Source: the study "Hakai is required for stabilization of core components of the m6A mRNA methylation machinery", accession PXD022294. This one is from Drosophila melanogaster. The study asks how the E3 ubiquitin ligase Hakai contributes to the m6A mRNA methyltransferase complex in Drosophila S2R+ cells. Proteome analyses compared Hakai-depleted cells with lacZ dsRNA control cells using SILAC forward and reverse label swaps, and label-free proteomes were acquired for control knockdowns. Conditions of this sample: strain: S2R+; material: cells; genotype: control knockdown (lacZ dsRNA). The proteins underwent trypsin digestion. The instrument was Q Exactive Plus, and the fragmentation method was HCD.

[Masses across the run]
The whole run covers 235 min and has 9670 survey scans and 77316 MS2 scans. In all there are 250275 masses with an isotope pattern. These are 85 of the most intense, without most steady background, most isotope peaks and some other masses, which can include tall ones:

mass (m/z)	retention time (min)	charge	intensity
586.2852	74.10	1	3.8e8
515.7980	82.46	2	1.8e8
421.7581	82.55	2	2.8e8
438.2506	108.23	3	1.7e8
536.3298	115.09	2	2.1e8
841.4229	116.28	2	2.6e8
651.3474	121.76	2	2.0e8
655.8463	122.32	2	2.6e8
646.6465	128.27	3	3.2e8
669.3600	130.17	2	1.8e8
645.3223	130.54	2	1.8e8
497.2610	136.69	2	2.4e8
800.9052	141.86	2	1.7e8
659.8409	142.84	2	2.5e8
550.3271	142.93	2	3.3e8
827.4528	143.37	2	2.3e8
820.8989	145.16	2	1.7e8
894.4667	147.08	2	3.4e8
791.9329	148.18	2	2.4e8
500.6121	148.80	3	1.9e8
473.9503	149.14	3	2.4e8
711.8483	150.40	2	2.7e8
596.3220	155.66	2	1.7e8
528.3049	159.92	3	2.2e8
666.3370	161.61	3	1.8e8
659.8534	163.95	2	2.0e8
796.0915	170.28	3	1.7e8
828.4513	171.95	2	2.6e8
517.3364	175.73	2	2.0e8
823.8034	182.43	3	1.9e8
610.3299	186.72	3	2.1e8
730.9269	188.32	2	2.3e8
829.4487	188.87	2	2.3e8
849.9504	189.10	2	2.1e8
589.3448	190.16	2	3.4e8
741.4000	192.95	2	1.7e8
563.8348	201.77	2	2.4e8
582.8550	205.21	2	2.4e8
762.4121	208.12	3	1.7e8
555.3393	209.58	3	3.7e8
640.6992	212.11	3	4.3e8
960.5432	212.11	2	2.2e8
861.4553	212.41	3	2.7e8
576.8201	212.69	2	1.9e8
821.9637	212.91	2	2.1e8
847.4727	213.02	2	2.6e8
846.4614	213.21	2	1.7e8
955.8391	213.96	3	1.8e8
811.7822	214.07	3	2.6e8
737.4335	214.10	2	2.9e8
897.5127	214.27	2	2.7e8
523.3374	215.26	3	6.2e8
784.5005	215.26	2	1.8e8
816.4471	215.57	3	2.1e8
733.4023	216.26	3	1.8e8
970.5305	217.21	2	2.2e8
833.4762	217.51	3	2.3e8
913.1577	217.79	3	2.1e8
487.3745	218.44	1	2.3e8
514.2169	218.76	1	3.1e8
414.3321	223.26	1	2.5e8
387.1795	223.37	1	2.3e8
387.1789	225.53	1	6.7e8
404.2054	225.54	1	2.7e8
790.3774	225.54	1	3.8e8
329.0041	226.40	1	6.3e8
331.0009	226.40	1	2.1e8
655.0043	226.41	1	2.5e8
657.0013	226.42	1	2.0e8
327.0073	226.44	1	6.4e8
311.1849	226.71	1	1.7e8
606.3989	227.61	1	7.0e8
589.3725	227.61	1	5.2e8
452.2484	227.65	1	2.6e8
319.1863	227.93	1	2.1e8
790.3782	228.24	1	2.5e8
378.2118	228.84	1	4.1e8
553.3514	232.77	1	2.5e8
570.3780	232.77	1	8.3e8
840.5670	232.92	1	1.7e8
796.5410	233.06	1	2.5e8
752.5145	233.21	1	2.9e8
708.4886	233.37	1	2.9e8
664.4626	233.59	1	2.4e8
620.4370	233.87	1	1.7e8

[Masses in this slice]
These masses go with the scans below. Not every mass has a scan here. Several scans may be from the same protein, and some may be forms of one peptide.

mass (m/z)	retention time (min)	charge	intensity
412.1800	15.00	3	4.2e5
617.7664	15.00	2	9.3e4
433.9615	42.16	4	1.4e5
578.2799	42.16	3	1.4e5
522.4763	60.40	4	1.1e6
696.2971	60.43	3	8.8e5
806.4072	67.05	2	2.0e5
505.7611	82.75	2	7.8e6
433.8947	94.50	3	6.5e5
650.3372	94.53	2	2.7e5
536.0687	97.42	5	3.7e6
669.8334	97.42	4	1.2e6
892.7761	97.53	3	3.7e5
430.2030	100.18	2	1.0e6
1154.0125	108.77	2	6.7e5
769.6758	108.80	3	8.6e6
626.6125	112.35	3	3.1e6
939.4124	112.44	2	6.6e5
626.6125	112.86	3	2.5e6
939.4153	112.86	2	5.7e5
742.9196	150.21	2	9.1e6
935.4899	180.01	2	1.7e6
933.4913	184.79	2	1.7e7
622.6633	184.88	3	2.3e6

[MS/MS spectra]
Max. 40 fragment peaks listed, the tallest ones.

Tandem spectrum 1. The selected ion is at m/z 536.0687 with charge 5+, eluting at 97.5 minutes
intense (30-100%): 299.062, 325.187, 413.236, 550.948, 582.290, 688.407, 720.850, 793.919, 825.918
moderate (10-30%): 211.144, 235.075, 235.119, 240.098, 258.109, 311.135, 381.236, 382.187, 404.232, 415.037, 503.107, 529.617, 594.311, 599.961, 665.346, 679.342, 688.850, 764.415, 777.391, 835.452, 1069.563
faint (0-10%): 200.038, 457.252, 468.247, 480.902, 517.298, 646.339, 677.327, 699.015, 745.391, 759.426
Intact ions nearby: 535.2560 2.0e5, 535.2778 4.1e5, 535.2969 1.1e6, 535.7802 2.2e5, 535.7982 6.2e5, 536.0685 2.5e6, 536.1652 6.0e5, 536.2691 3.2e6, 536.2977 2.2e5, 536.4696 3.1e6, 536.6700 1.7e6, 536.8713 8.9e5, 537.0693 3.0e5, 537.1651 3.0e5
Assigned peaks:
457.252: y4
594.311: y5 +H
665.346: y6 +A
764.415: y7 +V
835.452: y8 +A
1069.563: y10 +PH
677.327: y12++ +M(+15.99)H
720.850: y13++ +S
480.902: y13+++
777.391: y14++ +L
825.918: y15++ +P
550.948: y15+++
599.961: y16+++ +M(+15.99)
699.015: y19+++ +PLS
258.109: b2 +EQ
468.247: b4 +PL
582.290: b5 +N
679.342: b6 +P
688.850: y13-CH4SO++
745.391: y14-CH4SO++
793.919: y15-CH4SO++
240.098: b2-H2O
211.144: int PL
235.075: int SM(+15.99)
235.119: int HP
325.187: int PLN
Top candidate: EQPLNPLSM(+15.99)PLSM(+15.99)HPHAVAHANPR
Est. probability: 99%

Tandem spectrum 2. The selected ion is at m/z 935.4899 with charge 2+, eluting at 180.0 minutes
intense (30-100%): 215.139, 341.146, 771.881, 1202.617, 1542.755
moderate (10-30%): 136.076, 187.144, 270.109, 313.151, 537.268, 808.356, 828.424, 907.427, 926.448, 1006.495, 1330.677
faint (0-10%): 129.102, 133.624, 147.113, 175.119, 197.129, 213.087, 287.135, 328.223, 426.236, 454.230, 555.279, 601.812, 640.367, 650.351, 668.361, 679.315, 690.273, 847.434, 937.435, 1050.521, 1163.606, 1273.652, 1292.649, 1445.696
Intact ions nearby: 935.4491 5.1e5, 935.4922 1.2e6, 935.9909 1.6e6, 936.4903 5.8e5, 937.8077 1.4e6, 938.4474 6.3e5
Assigned peaks:
175.119: y1 +R
679.315: y5
808.356: y6 +E
907.427: y7 +V
1006.495: y8 +V
1202.617: y10 +PV
601.812: y10++
1273.652: y11 +A
1330.677: y12 +G
1445.696: y13 +D
1542.755: y14 +P
771.881: y14++
828.424: y15++ +L
215.139: b2 +TL
328.223: b3 +L
668.361: b7
287.135: y2-NH3
197.129: b2-H2O
650.351: b7-H2O
187.144: a2
640.367: a7
213.087: int PD
270.109: int PDG
341.146: int PDGA
537.268: int PDGAPV
Top candidate: TLLPDGAPVVVENAW(+3.99)ER
Est. probability: 85%

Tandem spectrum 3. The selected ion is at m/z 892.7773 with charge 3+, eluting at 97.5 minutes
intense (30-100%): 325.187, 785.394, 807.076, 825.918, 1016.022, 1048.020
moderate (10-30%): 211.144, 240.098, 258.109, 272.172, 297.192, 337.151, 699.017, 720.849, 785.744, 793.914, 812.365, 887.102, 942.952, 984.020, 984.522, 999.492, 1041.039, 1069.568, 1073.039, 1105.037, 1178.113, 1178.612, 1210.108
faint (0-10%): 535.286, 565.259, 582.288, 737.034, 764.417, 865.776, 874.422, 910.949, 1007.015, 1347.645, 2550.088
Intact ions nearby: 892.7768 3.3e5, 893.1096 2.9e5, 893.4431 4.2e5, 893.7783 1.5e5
Same neutral mass as scan 1, at another charge and at about the same time. Shared peaks include that scan's b2, b5, y7, y10, y13++ and y15++.
Assigned peaks:
272.172: y2 +PR
764.417: y7
1069.568: y10 +PHA
535.286: y10++
720.849: y13++ +SM(+15.99)H
825.918: y15++ +PL
942.952: y17++ +SM(+15.99)
999.492: y18++ +L
1048.020: y19++ +P
1105.037: y20++ +N
1210.108: y22++ +PL
807.076: y22+++
258.109: b2 +EQ
582.288: b5 +PLN
793.914: y15-CH4SO++
910.949: y17-CH4SO++
1016.022: y19-CH4SO++
1073.039: y20-CH4SO++
1178.113: y22-CH4SO++
240.098: b2-H2O
337.151: b3-H2O
565.259: b5-NH3
887.102: parent-NH3+++
211.144: int PL
325.187: int PLN
1178.612: y22-CH4SO++ isotope
Top candidate: EQPLNPLSM(+15.99)PLSM(+15.99)HPHAVAHANPR
Est. probability: 90%

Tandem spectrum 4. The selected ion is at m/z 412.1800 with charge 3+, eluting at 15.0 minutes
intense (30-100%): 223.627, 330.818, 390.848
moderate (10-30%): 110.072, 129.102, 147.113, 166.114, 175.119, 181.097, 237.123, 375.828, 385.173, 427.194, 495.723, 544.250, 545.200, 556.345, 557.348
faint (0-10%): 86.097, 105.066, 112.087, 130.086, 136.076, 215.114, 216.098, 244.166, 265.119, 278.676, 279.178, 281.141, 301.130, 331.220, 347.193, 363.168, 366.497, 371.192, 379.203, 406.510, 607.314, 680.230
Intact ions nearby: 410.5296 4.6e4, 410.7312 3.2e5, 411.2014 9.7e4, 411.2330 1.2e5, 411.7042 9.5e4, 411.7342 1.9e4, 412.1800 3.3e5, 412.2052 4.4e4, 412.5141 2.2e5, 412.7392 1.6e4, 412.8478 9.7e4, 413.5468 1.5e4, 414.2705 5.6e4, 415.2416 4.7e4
Assigned peaks:
175.119: y1 +R
331.220: y2 +R
166.114: y2++
223.627: y3++ +D
281.141: y4++ +D
427.194: y6++ +YE
495.723: y7++ +H
330.818: y7+++
544.250: y8++ +P
363.168: y8+++
215.114: y3-NH3++
181.097: b2-CH4SO
390.848: parent-CH4SO+++
301.130: int HY
545.200: int HYED
110.072: immonium H
112.087: immonium R-NH3
136.076: immonium Y
Top candidate: M(+15.99)PHYEDDRR
Est. probability: 99%

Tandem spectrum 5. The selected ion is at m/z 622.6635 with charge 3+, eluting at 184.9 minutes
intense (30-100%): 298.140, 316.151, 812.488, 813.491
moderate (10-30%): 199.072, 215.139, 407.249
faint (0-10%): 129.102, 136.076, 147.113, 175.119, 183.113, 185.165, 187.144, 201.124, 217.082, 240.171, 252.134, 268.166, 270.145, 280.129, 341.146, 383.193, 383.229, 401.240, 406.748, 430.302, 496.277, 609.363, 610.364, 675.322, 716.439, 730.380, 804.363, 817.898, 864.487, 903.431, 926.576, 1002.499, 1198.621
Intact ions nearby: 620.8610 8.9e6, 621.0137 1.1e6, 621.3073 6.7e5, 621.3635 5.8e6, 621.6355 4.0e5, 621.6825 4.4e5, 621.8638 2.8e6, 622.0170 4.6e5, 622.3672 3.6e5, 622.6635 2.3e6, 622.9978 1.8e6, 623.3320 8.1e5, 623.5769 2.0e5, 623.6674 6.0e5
Compared with scan 2, this peptide measures about 4.00 Da lighter. The peaks in common include that scan's b2 and y1. Shifted by that mass: that scan's y5 to 675.322, y6 to 804.363, y7 to 903.431, y8 to 1002.499, y10 to 1198.621.
Assigned peaks:
175.119: y1 +R
675.322: y5
804.363: y6 +E
903.431: y7 +V
1002.499: y8 +V
1198.621: y10 +PV
215.139: b2 +TL
864.487: b9
187.144: a2
Top candidate: TLLPDGAPVVVENAWER
Est. probability: 90%

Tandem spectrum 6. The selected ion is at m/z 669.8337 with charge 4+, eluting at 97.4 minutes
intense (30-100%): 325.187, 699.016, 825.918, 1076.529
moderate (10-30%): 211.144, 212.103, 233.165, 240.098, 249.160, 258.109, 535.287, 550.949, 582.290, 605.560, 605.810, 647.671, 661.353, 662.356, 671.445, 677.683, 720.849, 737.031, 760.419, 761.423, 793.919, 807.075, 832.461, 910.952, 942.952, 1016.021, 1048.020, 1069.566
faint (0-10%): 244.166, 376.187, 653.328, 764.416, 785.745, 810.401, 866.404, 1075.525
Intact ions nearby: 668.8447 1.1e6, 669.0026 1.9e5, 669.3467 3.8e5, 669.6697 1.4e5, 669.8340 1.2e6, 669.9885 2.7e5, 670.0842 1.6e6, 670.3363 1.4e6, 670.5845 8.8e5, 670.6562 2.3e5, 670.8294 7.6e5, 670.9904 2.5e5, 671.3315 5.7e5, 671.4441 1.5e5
The same neutral mass as scan 1, at another charge and at about the same time. Shared peaks include scan 1's b2, b5, y7, y10, y13++, y15++, y15+++ and y19+++.
Assigned peaks:
764.416: y7
1069.566: y10 +PHA
535.287: y10++
720.849: y13++ +SM(+15.99)H
825.918: y15++ +PL
550.949: y15+++
942.952: y17++ +SM(+15.99)
1048.020: y19++ +PL
699.016: y19+++
737.031: y20+++ +N
807.075: y22+++ +PL
605.560: y22++++
258.109: b2 +EQ
582.290: b5 +PLN
793.919: y15-CH4SO++
910.952: y17-CH4SO++
1016.021: y19-CH4SO++
240.098: b2-H2O
211.144: int PL
212.103: int NP
325.187: int PLN
605.810: y22++++ isotope
Top candidate: EQPLNPLSM(+15.99)PLSM(+15.99)HPHAVAHANPR
Est. probability: 90%
Another precursor seems to contribute: LFDEAVSTQTPK, charge 2, m/z 668.34; its peaks: y2 244.166, b3 376.187, y6 661.353, y7 760.419, y10 1075.525

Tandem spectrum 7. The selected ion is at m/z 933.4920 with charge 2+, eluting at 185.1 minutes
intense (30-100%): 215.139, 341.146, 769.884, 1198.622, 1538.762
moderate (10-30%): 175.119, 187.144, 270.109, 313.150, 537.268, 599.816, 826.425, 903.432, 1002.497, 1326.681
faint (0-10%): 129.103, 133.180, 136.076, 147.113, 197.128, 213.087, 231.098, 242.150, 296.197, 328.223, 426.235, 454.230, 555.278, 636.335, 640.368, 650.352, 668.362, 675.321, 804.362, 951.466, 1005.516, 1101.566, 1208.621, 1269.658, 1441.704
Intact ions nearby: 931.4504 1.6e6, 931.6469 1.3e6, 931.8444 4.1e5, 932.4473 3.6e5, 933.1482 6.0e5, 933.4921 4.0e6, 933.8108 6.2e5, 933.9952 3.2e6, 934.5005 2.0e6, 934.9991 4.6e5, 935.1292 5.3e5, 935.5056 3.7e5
Same neutral mass as scan 5, at another charge and at about the same time. Shared peaks include that scan's b2, y1, y5, y6, y7, y8 and y10.
Assigned peaks:
175.119: y1 +R
675.321: y5
804.362: y6 +E
903.432: y7 +V
1002.497: y8 +V
1101.566: y9 +V
1198.622: y10 +P
599.816: y10++
1269.658: y11 +A
1326.681: y12 +G
1441.704: y13 +D
1538.762: y14 +P
769.884: y14++
826.425: y15++ +L
215.139: b2 +TL
328.223: b3 +L
668.362: b7
197.128: b2-H2O
650.352: b7-H2O
187.144: a2
640.368: a7
213.087: int PD
270.109: int PDG
296.197: int PVV
341.146: int PDGA
537.268: int PDGAPV
Top candidate: TLLPDGAPVVVENAWER
Est. probability: 99%

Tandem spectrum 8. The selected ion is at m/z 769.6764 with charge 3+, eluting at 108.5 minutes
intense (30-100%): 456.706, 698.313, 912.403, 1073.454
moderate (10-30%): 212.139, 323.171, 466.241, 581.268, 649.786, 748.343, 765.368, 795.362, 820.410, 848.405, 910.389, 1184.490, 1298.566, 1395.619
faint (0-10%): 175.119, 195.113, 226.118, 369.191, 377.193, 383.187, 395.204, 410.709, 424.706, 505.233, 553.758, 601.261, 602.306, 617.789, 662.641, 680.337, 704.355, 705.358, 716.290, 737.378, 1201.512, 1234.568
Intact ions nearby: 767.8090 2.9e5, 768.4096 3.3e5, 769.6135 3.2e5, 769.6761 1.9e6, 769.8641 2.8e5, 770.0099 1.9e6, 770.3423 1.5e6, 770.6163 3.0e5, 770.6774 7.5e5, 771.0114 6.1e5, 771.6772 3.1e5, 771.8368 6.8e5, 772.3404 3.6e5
Assigned peaks:
175.119: y1 +R
395.204: y3 +YG
466.241: y4 +A
581.268: y5 +D
680.337: y6 +V
795.362: y7 +D
910.389: y8 +D
1073.454: y9 +Y
1201.512: y10 +Q
601.261: y10++
1298.566: y11 +P
649.786: y11++
1395.619: y12 +P
698.313: y12++
377.193: b3 +YGR
602.306: b5 +PQ
765.368: b6 +Y
383.187: b6++
912.403: b7 +M(+15.99)
456.706: b7++
505.233: b8++ +P
553.758: b9++ +P
1234.568: b10 +Q
617.789: b10++
1184.490: y10-NH3
748.343: b6-NH3
848.405: b7-CH4SO
737.378: a6
195.113: int PP
226.118: int PQ
323.171: int PPQ
716.290: int PPQYDD
Top candidate: YGRPQYM(+15.99)PPQYDDVDAYGR
Est. probability: 99%

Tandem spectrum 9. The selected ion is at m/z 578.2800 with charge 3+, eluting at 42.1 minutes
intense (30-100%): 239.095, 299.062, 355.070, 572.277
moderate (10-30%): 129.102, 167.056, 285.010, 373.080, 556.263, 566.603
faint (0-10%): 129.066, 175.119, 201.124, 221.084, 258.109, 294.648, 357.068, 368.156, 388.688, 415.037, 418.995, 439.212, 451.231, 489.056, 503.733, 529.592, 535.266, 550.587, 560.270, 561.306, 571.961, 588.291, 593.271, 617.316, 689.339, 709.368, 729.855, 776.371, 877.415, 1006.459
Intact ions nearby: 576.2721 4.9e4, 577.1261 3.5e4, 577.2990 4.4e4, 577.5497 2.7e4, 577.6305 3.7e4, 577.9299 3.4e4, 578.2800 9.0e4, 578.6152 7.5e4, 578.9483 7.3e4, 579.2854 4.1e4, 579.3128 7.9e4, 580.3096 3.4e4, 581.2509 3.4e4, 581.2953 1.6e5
Assigned peaks:
175.119: y1 +R
451.231: y3 +FE
588.291: y4 +H
294.648: y4++
689.339: y5 +T
776.371: y6 +S
388.688: y6++
877.415: y7 +T
439.212: y7++
1006.459: y8 +E
503.733: y8++
617.316: y10++ +KV
535.266: y13+++ +QQN
258.109: b2 +EQ
729.855: y12-NH3++
368.156: b3-H2O
709.368: b6-H2O
572.277: parent-H2O+++
Top candidate: EQQNKVETSTHFER
Est. probability: 99%

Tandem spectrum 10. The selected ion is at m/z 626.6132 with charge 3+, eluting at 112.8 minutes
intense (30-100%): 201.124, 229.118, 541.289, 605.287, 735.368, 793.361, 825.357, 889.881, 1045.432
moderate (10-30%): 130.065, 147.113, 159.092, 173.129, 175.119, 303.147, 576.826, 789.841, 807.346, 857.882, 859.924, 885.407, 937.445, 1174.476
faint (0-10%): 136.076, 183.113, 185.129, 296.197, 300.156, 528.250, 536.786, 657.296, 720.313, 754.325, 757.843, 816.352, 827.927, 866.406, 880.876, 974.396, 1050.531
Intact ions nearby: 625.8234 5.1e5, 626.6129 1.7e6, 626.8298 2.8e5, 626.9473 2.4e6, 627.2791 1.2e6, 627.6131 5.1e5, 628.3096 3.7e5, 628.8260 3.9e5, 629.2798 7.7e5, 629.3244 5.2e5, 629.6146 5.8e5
Assigned peaks:
175.119: y1 +R
605.287: y4 +PWM(+15.99)
303.147: y4++
720.313: y5 +D
807.346: y6 +S
754.325: y12++
789.841: y13++ +A
825.357: y14++ +A
889.881: y15++ +E
229.118: b2 +VE
300.156: b3 +A
885.407: b9
541.289: y4-CH4SO
757.843: y13-CH4SO++
793.361: y14-CH4SO++
816.352: y14-H2O++
857.882: y15-CH4SO++
880.876: y15-H2O++
201.124: a2
159.092: immonium W
Top candidate: VEAAGRGDEWSDPWM(+15.99)R
Est. probability: 99%

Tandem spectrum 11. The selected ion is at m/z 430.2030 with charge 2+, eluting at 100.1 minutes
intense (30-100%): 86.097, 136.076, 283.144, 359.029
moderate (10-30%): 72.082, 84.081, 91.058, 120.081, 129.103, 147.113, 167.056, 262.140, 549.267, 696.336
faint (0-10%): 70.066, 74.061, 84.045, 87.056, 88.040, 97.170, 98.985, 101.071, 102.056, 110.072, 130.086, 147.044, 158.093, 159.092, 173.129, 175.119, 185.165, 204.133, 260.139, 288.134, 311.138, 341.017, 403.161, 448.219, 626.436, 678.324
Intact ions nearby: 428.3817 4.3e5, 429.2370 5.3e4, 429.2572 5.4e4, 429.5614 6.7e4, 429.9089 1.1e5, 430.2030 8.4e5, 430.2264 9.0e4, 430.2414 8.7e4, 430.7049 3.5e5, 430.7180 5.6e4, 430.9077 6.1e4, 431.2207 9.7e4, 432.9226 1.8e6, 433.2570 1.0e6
Assigned peaks: none
Top candidate: no peptide assigned

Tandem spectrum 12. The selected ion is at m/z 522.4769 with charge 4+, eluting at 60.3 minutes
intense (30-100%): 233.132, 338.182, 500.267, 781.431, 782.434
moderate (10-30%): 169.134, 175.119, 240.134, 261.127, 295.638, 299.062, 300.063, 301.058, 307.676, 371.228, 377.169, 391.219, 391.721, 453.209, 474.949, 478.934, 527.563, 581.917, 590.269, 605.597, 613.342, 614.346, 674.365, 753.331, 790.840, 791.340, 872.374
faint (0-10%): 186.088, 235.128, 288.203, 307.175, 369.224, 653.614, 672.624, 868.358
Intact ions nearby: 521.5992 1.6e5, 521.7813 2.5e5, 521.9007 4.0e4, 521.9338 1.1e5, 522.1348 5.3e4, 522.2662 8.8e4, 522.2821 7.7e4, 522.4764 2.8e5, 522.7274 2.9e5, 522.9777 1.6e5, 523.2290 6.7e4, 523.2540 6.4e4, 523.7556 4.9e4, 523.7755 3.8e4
Assigned peaks:
175.119: y1 +R
338.182: y2 +Y
453.209: y3 +D
590.269: y4 +H
295.638: y4++
753.331: y5 +Y
377.169: y5++
868.358: y6 +D
790.840: y14++
527.563: y14+++
872.374: y15++ +Y
581.917: y15+++
605.597: y16+++ +A
653.614: y18+++ +GS
672.624: y19+++ +G
186.088: b3 +AGG
791.340: y14++ isotope
Top candidate: AGGSAYSSHASATADYHDYR
Est. probability: 99%

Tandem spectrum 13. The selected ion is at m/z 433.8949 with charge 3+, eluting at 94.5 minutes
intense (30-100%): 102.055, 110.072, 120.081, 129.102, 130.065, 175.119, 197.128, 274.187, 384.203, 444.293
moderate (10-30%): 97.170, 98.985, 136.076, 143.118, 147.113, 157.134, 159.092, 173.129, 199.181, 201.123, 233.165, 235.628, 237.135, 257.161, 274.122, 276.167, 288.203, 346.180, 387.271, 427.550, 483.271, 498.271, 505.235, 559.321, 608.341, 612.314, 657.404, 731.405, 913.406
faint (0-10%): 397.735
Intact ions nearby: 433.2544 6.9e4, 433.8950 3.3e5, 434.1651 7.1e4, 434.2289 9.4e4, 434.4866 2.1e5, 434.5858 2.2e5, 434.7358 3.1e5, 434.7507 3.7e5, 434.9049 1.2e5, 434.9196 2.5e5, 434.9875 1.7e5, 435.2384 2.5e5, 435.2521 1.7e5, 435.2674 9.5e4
Assigned peaks:
175.119: y1 +R
274.187: y2 +V
387.271: y3 +I
444.293: y4 +G
559.321: y5 +D
384.203: b3 +FVH
483.271: b4 +V
612.314: b5 +E
913.406: b8 +EDG
257.161: y2-NH3
237.135: int VH
102.055: immonium E
110.072: immonium H
120.081: immonium F
Top candidate: FVHVEEDGIVR
Est. probability: 99%

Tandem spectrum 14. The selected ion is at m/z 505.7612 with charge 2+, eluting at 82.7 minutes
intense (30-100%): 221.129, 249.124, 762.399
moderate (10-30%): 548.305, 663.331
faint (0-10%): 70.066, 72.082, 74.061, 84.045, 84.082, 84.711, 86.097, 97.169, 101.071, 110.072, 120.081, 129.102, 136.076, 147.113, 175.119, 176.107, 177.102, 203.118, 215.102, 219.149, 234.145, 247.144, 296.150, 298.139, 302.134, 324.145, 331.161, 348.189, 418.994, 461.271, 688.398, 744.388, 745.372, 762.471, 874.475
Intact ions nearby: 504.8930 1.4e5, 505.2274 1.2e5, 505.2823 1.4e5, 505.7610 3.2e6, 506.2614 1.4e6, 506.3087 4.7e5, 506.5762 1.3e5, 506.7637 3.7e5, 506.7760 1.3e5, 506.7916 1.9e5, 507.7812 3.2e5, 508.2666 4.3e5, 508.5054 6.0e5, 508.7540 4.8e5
Assigned peaks:
175.119: y1 +R
663.331: y4 +FLC(+125.05)
762.399: y5 +V
249.124: b2 +TF
348.189: b3 +V
745.372: y5-NH3
74.061: a1
221.129: a2
219.149: int FV-CO
247.144: int FV
72.082: immonium V
86.097: immonium L/I
120.081: immonium F
Top candidate: TFVFLC(+125.05)R
Est. probability: 75%

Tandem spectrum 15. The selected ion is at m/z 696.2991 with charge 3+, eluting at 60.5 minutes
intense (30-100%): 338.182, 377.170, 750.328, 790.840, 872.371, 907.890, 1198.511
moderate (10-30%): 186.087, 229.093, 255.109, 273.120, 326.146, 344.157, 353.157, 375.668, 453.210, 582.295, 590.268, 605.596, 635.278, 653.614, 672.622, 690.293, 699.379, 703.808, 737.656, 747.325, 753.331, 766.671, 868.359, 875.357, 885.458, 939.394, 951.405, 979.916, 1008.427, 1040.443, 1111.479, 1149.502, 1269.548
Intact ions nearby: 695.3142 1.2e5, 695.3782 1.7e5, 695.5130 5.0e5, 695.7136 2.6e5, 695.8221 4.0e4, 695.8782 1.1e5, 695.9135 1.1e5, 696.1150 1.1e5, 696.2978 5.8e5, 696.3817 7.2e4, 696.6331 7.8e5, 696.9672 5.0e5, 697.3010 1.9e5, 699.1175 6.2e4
The same neutral mass as scan 12, at another charge and at about the same time. The peaks in common include scan 12's y4, y5, y5++, y6, y14++, y15++, y18+++ and y19+++.
Assigned peaks:
338.182: y2 +YR
453.210: y3 +D
590.268: y4 +H
753.331: y5 +Y
377.170: y5++
868.359: y6 +D
939.394: y7 +A
1040.443: y8 +T
1111.479: y9 +A
1198.511: y10 +S
1269.548: y11 +A
635.278: y11++
703.808: y12++ +H
747.325: y13++ +S
790.840: y14++ +S
872.371: y15++ +Y
907.890: y16++ +A
951.405: y17++ +S
979.916: y18++ +G
653.614: y18+++
1008.427: y19++ +G
672.622: y19+++
186.087: b3 +AGG
273.120: b4 +S
344.157: b5 +A
875.357: b18++
255.109: b4-H2O
326.146: b5-H2O
690.293: parent-H2O+++
Top candidate: AGGSAYSSHASATADYHDYR
Est. probability: 99%

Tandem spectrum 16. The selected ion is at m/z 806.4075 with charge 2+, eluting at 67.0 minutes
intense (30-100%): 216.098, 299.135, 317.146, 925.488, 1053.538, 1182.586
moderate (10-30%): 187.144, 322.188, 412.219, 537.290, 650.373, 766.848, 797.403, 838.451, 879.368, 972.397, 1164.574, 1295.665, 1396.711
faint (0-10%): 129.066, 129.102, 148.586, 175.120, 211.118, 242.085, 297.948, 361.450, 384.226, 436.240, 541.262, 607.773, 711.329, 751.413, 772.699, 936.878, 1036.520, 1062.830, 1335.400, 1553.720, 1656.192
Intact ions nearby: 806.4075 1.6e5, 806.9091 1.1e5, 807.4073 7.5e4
Assigned peaks:
436.240: y4
537.290: y5 +T
650.373: y6 +I
751.413: y7 +T
838.451: y8 +S
925.488: y9 +S
1053.538: y10 +Q
1182.586: y11 +E
1295.665: y12 +I
1396.711: y13 +T
216.098: b2 +TN
317.146: b3 +T
129.102: y1-H2O
1036.520: y10-NH3
1164.574: y11-H2O
299.135: b3-H2O
412.219: b4-H2O
541.262: b5-H2O
797.403: parent-H2O++
Top candidate: TNTIEQSSTITSTTK
Est. probability: 99%

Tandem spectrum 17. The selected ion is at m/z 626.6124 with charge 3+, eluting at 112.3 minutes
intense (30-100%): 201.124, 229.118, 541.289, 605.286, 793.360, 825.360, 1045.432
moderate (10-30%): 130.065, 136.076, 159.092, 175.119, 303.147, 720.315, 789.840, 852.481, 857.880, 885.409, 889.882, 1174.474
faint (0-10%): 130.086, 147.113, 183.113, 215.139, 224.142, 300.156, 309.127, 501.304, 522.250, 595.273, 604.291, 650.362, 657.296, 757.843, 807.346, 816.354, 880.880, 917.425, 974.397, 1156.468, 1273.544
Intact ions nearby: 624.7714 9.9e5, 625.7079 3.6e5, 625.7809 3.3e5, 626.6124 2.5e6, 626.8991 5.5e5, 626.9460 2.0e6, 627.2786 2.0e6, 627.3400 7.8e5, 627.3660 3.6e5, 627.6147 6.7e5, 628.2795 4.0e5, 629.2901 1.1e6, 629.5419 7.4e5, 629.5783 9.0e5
The same precursor as scan 10 and at about the same time. Shared peaks include scan 10's y1, y4, y4++, y5, y6, y13++, y14++ and y15++.
Assigned peaks:
175.119: y1 +R
605.286: y4 +PWM(+15.99)
303.147: y4++
720.315: y5 +D
807.346: y6 +S
789.840: y13++
825.360: y14++ +A
889.882: y15++ +E
229.118: b2 +VE
300.156: b3 +A
885.409: b9
1273.544: b12 +WSD
541.289: y4-CH4SO
757.843: y13-CH4SO++
793.360: y14-CH4SO++
816.354: y14-H2O++
857.880: y15-CH4SO++
880.880: y15-H2O++
201.124: a2
159.092: immonium W
Top candidate: VEAAGRGDEWSDPWM(+15.99)R
Est. probability: 99%

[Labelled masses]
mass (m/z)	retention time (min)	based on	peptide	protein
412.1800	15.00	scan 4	M(+15.99)PHYEDDRR	Uncharacterized protein CG1677 (Q0E5N4)
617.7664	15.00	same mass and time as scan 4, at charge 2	M(+15.99)PHYEDDRR	Uncharacterized protein CG1677 (Q0E5N4)
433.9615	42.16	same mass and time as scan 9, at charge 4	EQQNKVETSTHFER	Uncharacterized protein, isoform C (A8DY97)
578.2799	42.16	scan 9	EQQNKVETSTHFER	Uncharacterized protein, isoform C (A8DY97)
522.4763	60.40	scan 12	AGGSAYSSHASATADYHDYR	Uncharacterized protein CG1677 (Q0E5N4)
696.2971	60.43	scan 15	AGGSAYSSHASATADYHDYR	Uncharacterized protein CG1677 (Q0E5N4)
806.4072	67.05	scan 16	TNTIEQSSTITSTTK	Uncharacterized protein, isoform C (A8DY97)
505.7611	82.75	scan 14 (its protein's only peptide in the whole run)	TFVFLC(+125.05)R (uncertain)	FI16918p1 (Q6IK96), if the peptide is right (rests on one peptide)
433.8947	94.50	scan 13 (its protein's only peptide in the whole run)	FVHVEEDGIVR	Mcr (rests on one peptide)
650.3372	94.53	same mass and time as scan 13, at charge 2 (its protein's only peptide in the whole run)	FVHVEEDGIVR	Mcr (rests on one peptide)
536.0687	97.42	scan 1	EQPLNPLSM(+15.99)PLSM(+15.99)HPHAVAHANPR	Uncharacterized protein CG1677 (Q0E5N4)
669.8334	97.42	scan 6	EQPLNPLSM(+15.99)PLSM(+15.99)HPHAVAHANPR	Uncharacterized protein CG1677 (Q0E5N4)
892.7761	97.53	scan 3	EQPLNPLSM(+15.99)PLSM(+15.99)HPHAVAHANPR	Uncharacterized protein CG1677 (Q0E5N4)
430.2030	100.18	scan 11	unknown	-
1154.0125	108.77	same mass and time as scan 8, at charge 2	YGRPQYM(+15.99)PPQYDDVDAYGR	Uncharacterized protein CG1677 (Q0E5N4)
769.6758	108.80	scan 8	YGRPQYM(+15.99)PPQYDDVDAYGR	Uncharacterized protein CG1677 (Q0E5N4)
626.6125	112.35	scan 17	VEAAGRGDEWSDPWM(+15.99)R	Uncharacterized protein CG1677 (Q0E5N4)
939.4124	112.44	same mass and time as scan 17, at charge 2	VEAAGRGDEWSDPWM(+15.99)R	Uncharacterized protein CG1677 (Q0E5N4)
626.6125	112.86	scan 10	VEAAGRGDEWSDPWM(+15.99)R	Uncharacterized protein CG1677 (Q0E5N4)
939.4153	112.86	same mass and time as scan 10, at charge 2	VEAAGRGDEWSDPWM(+15.99)R	Uncharacterized protein CG1677 (Q0E5N4)
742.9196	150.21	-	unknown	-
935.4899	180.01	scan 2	TLLPDGAPVVVENAW(+3.99)ER	Uncharacterized protein CG1677 (Q0E5N4)
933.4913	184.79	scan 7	TLLPDGAPVVVENAWER	Uncharacterized protein CG1677 (Q0E5N4)
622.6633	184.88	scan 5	TLLPDGAPVVVENAWER	Uncharacterized protein CG1677 (Q0E5N4)

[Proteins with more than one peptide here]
- Scans 1, 2, 3, 4, 5, 6, 7, 8, 10, 12, 15 and 17: 6 peptides of Uncharacterized protein CG1677 (CG1677, Q0E5N4). These scans cover residues 481-500, 527-543, 606-629, 646-664, 676-684 and 696-711 of its 1000 residues.
- Scans 9 and 16: 2 peptides of Uncharacterized protein, isoform C (CG7701, A8DY97). These scans cover residues 564-578 and 782-795 of its 1510 residues.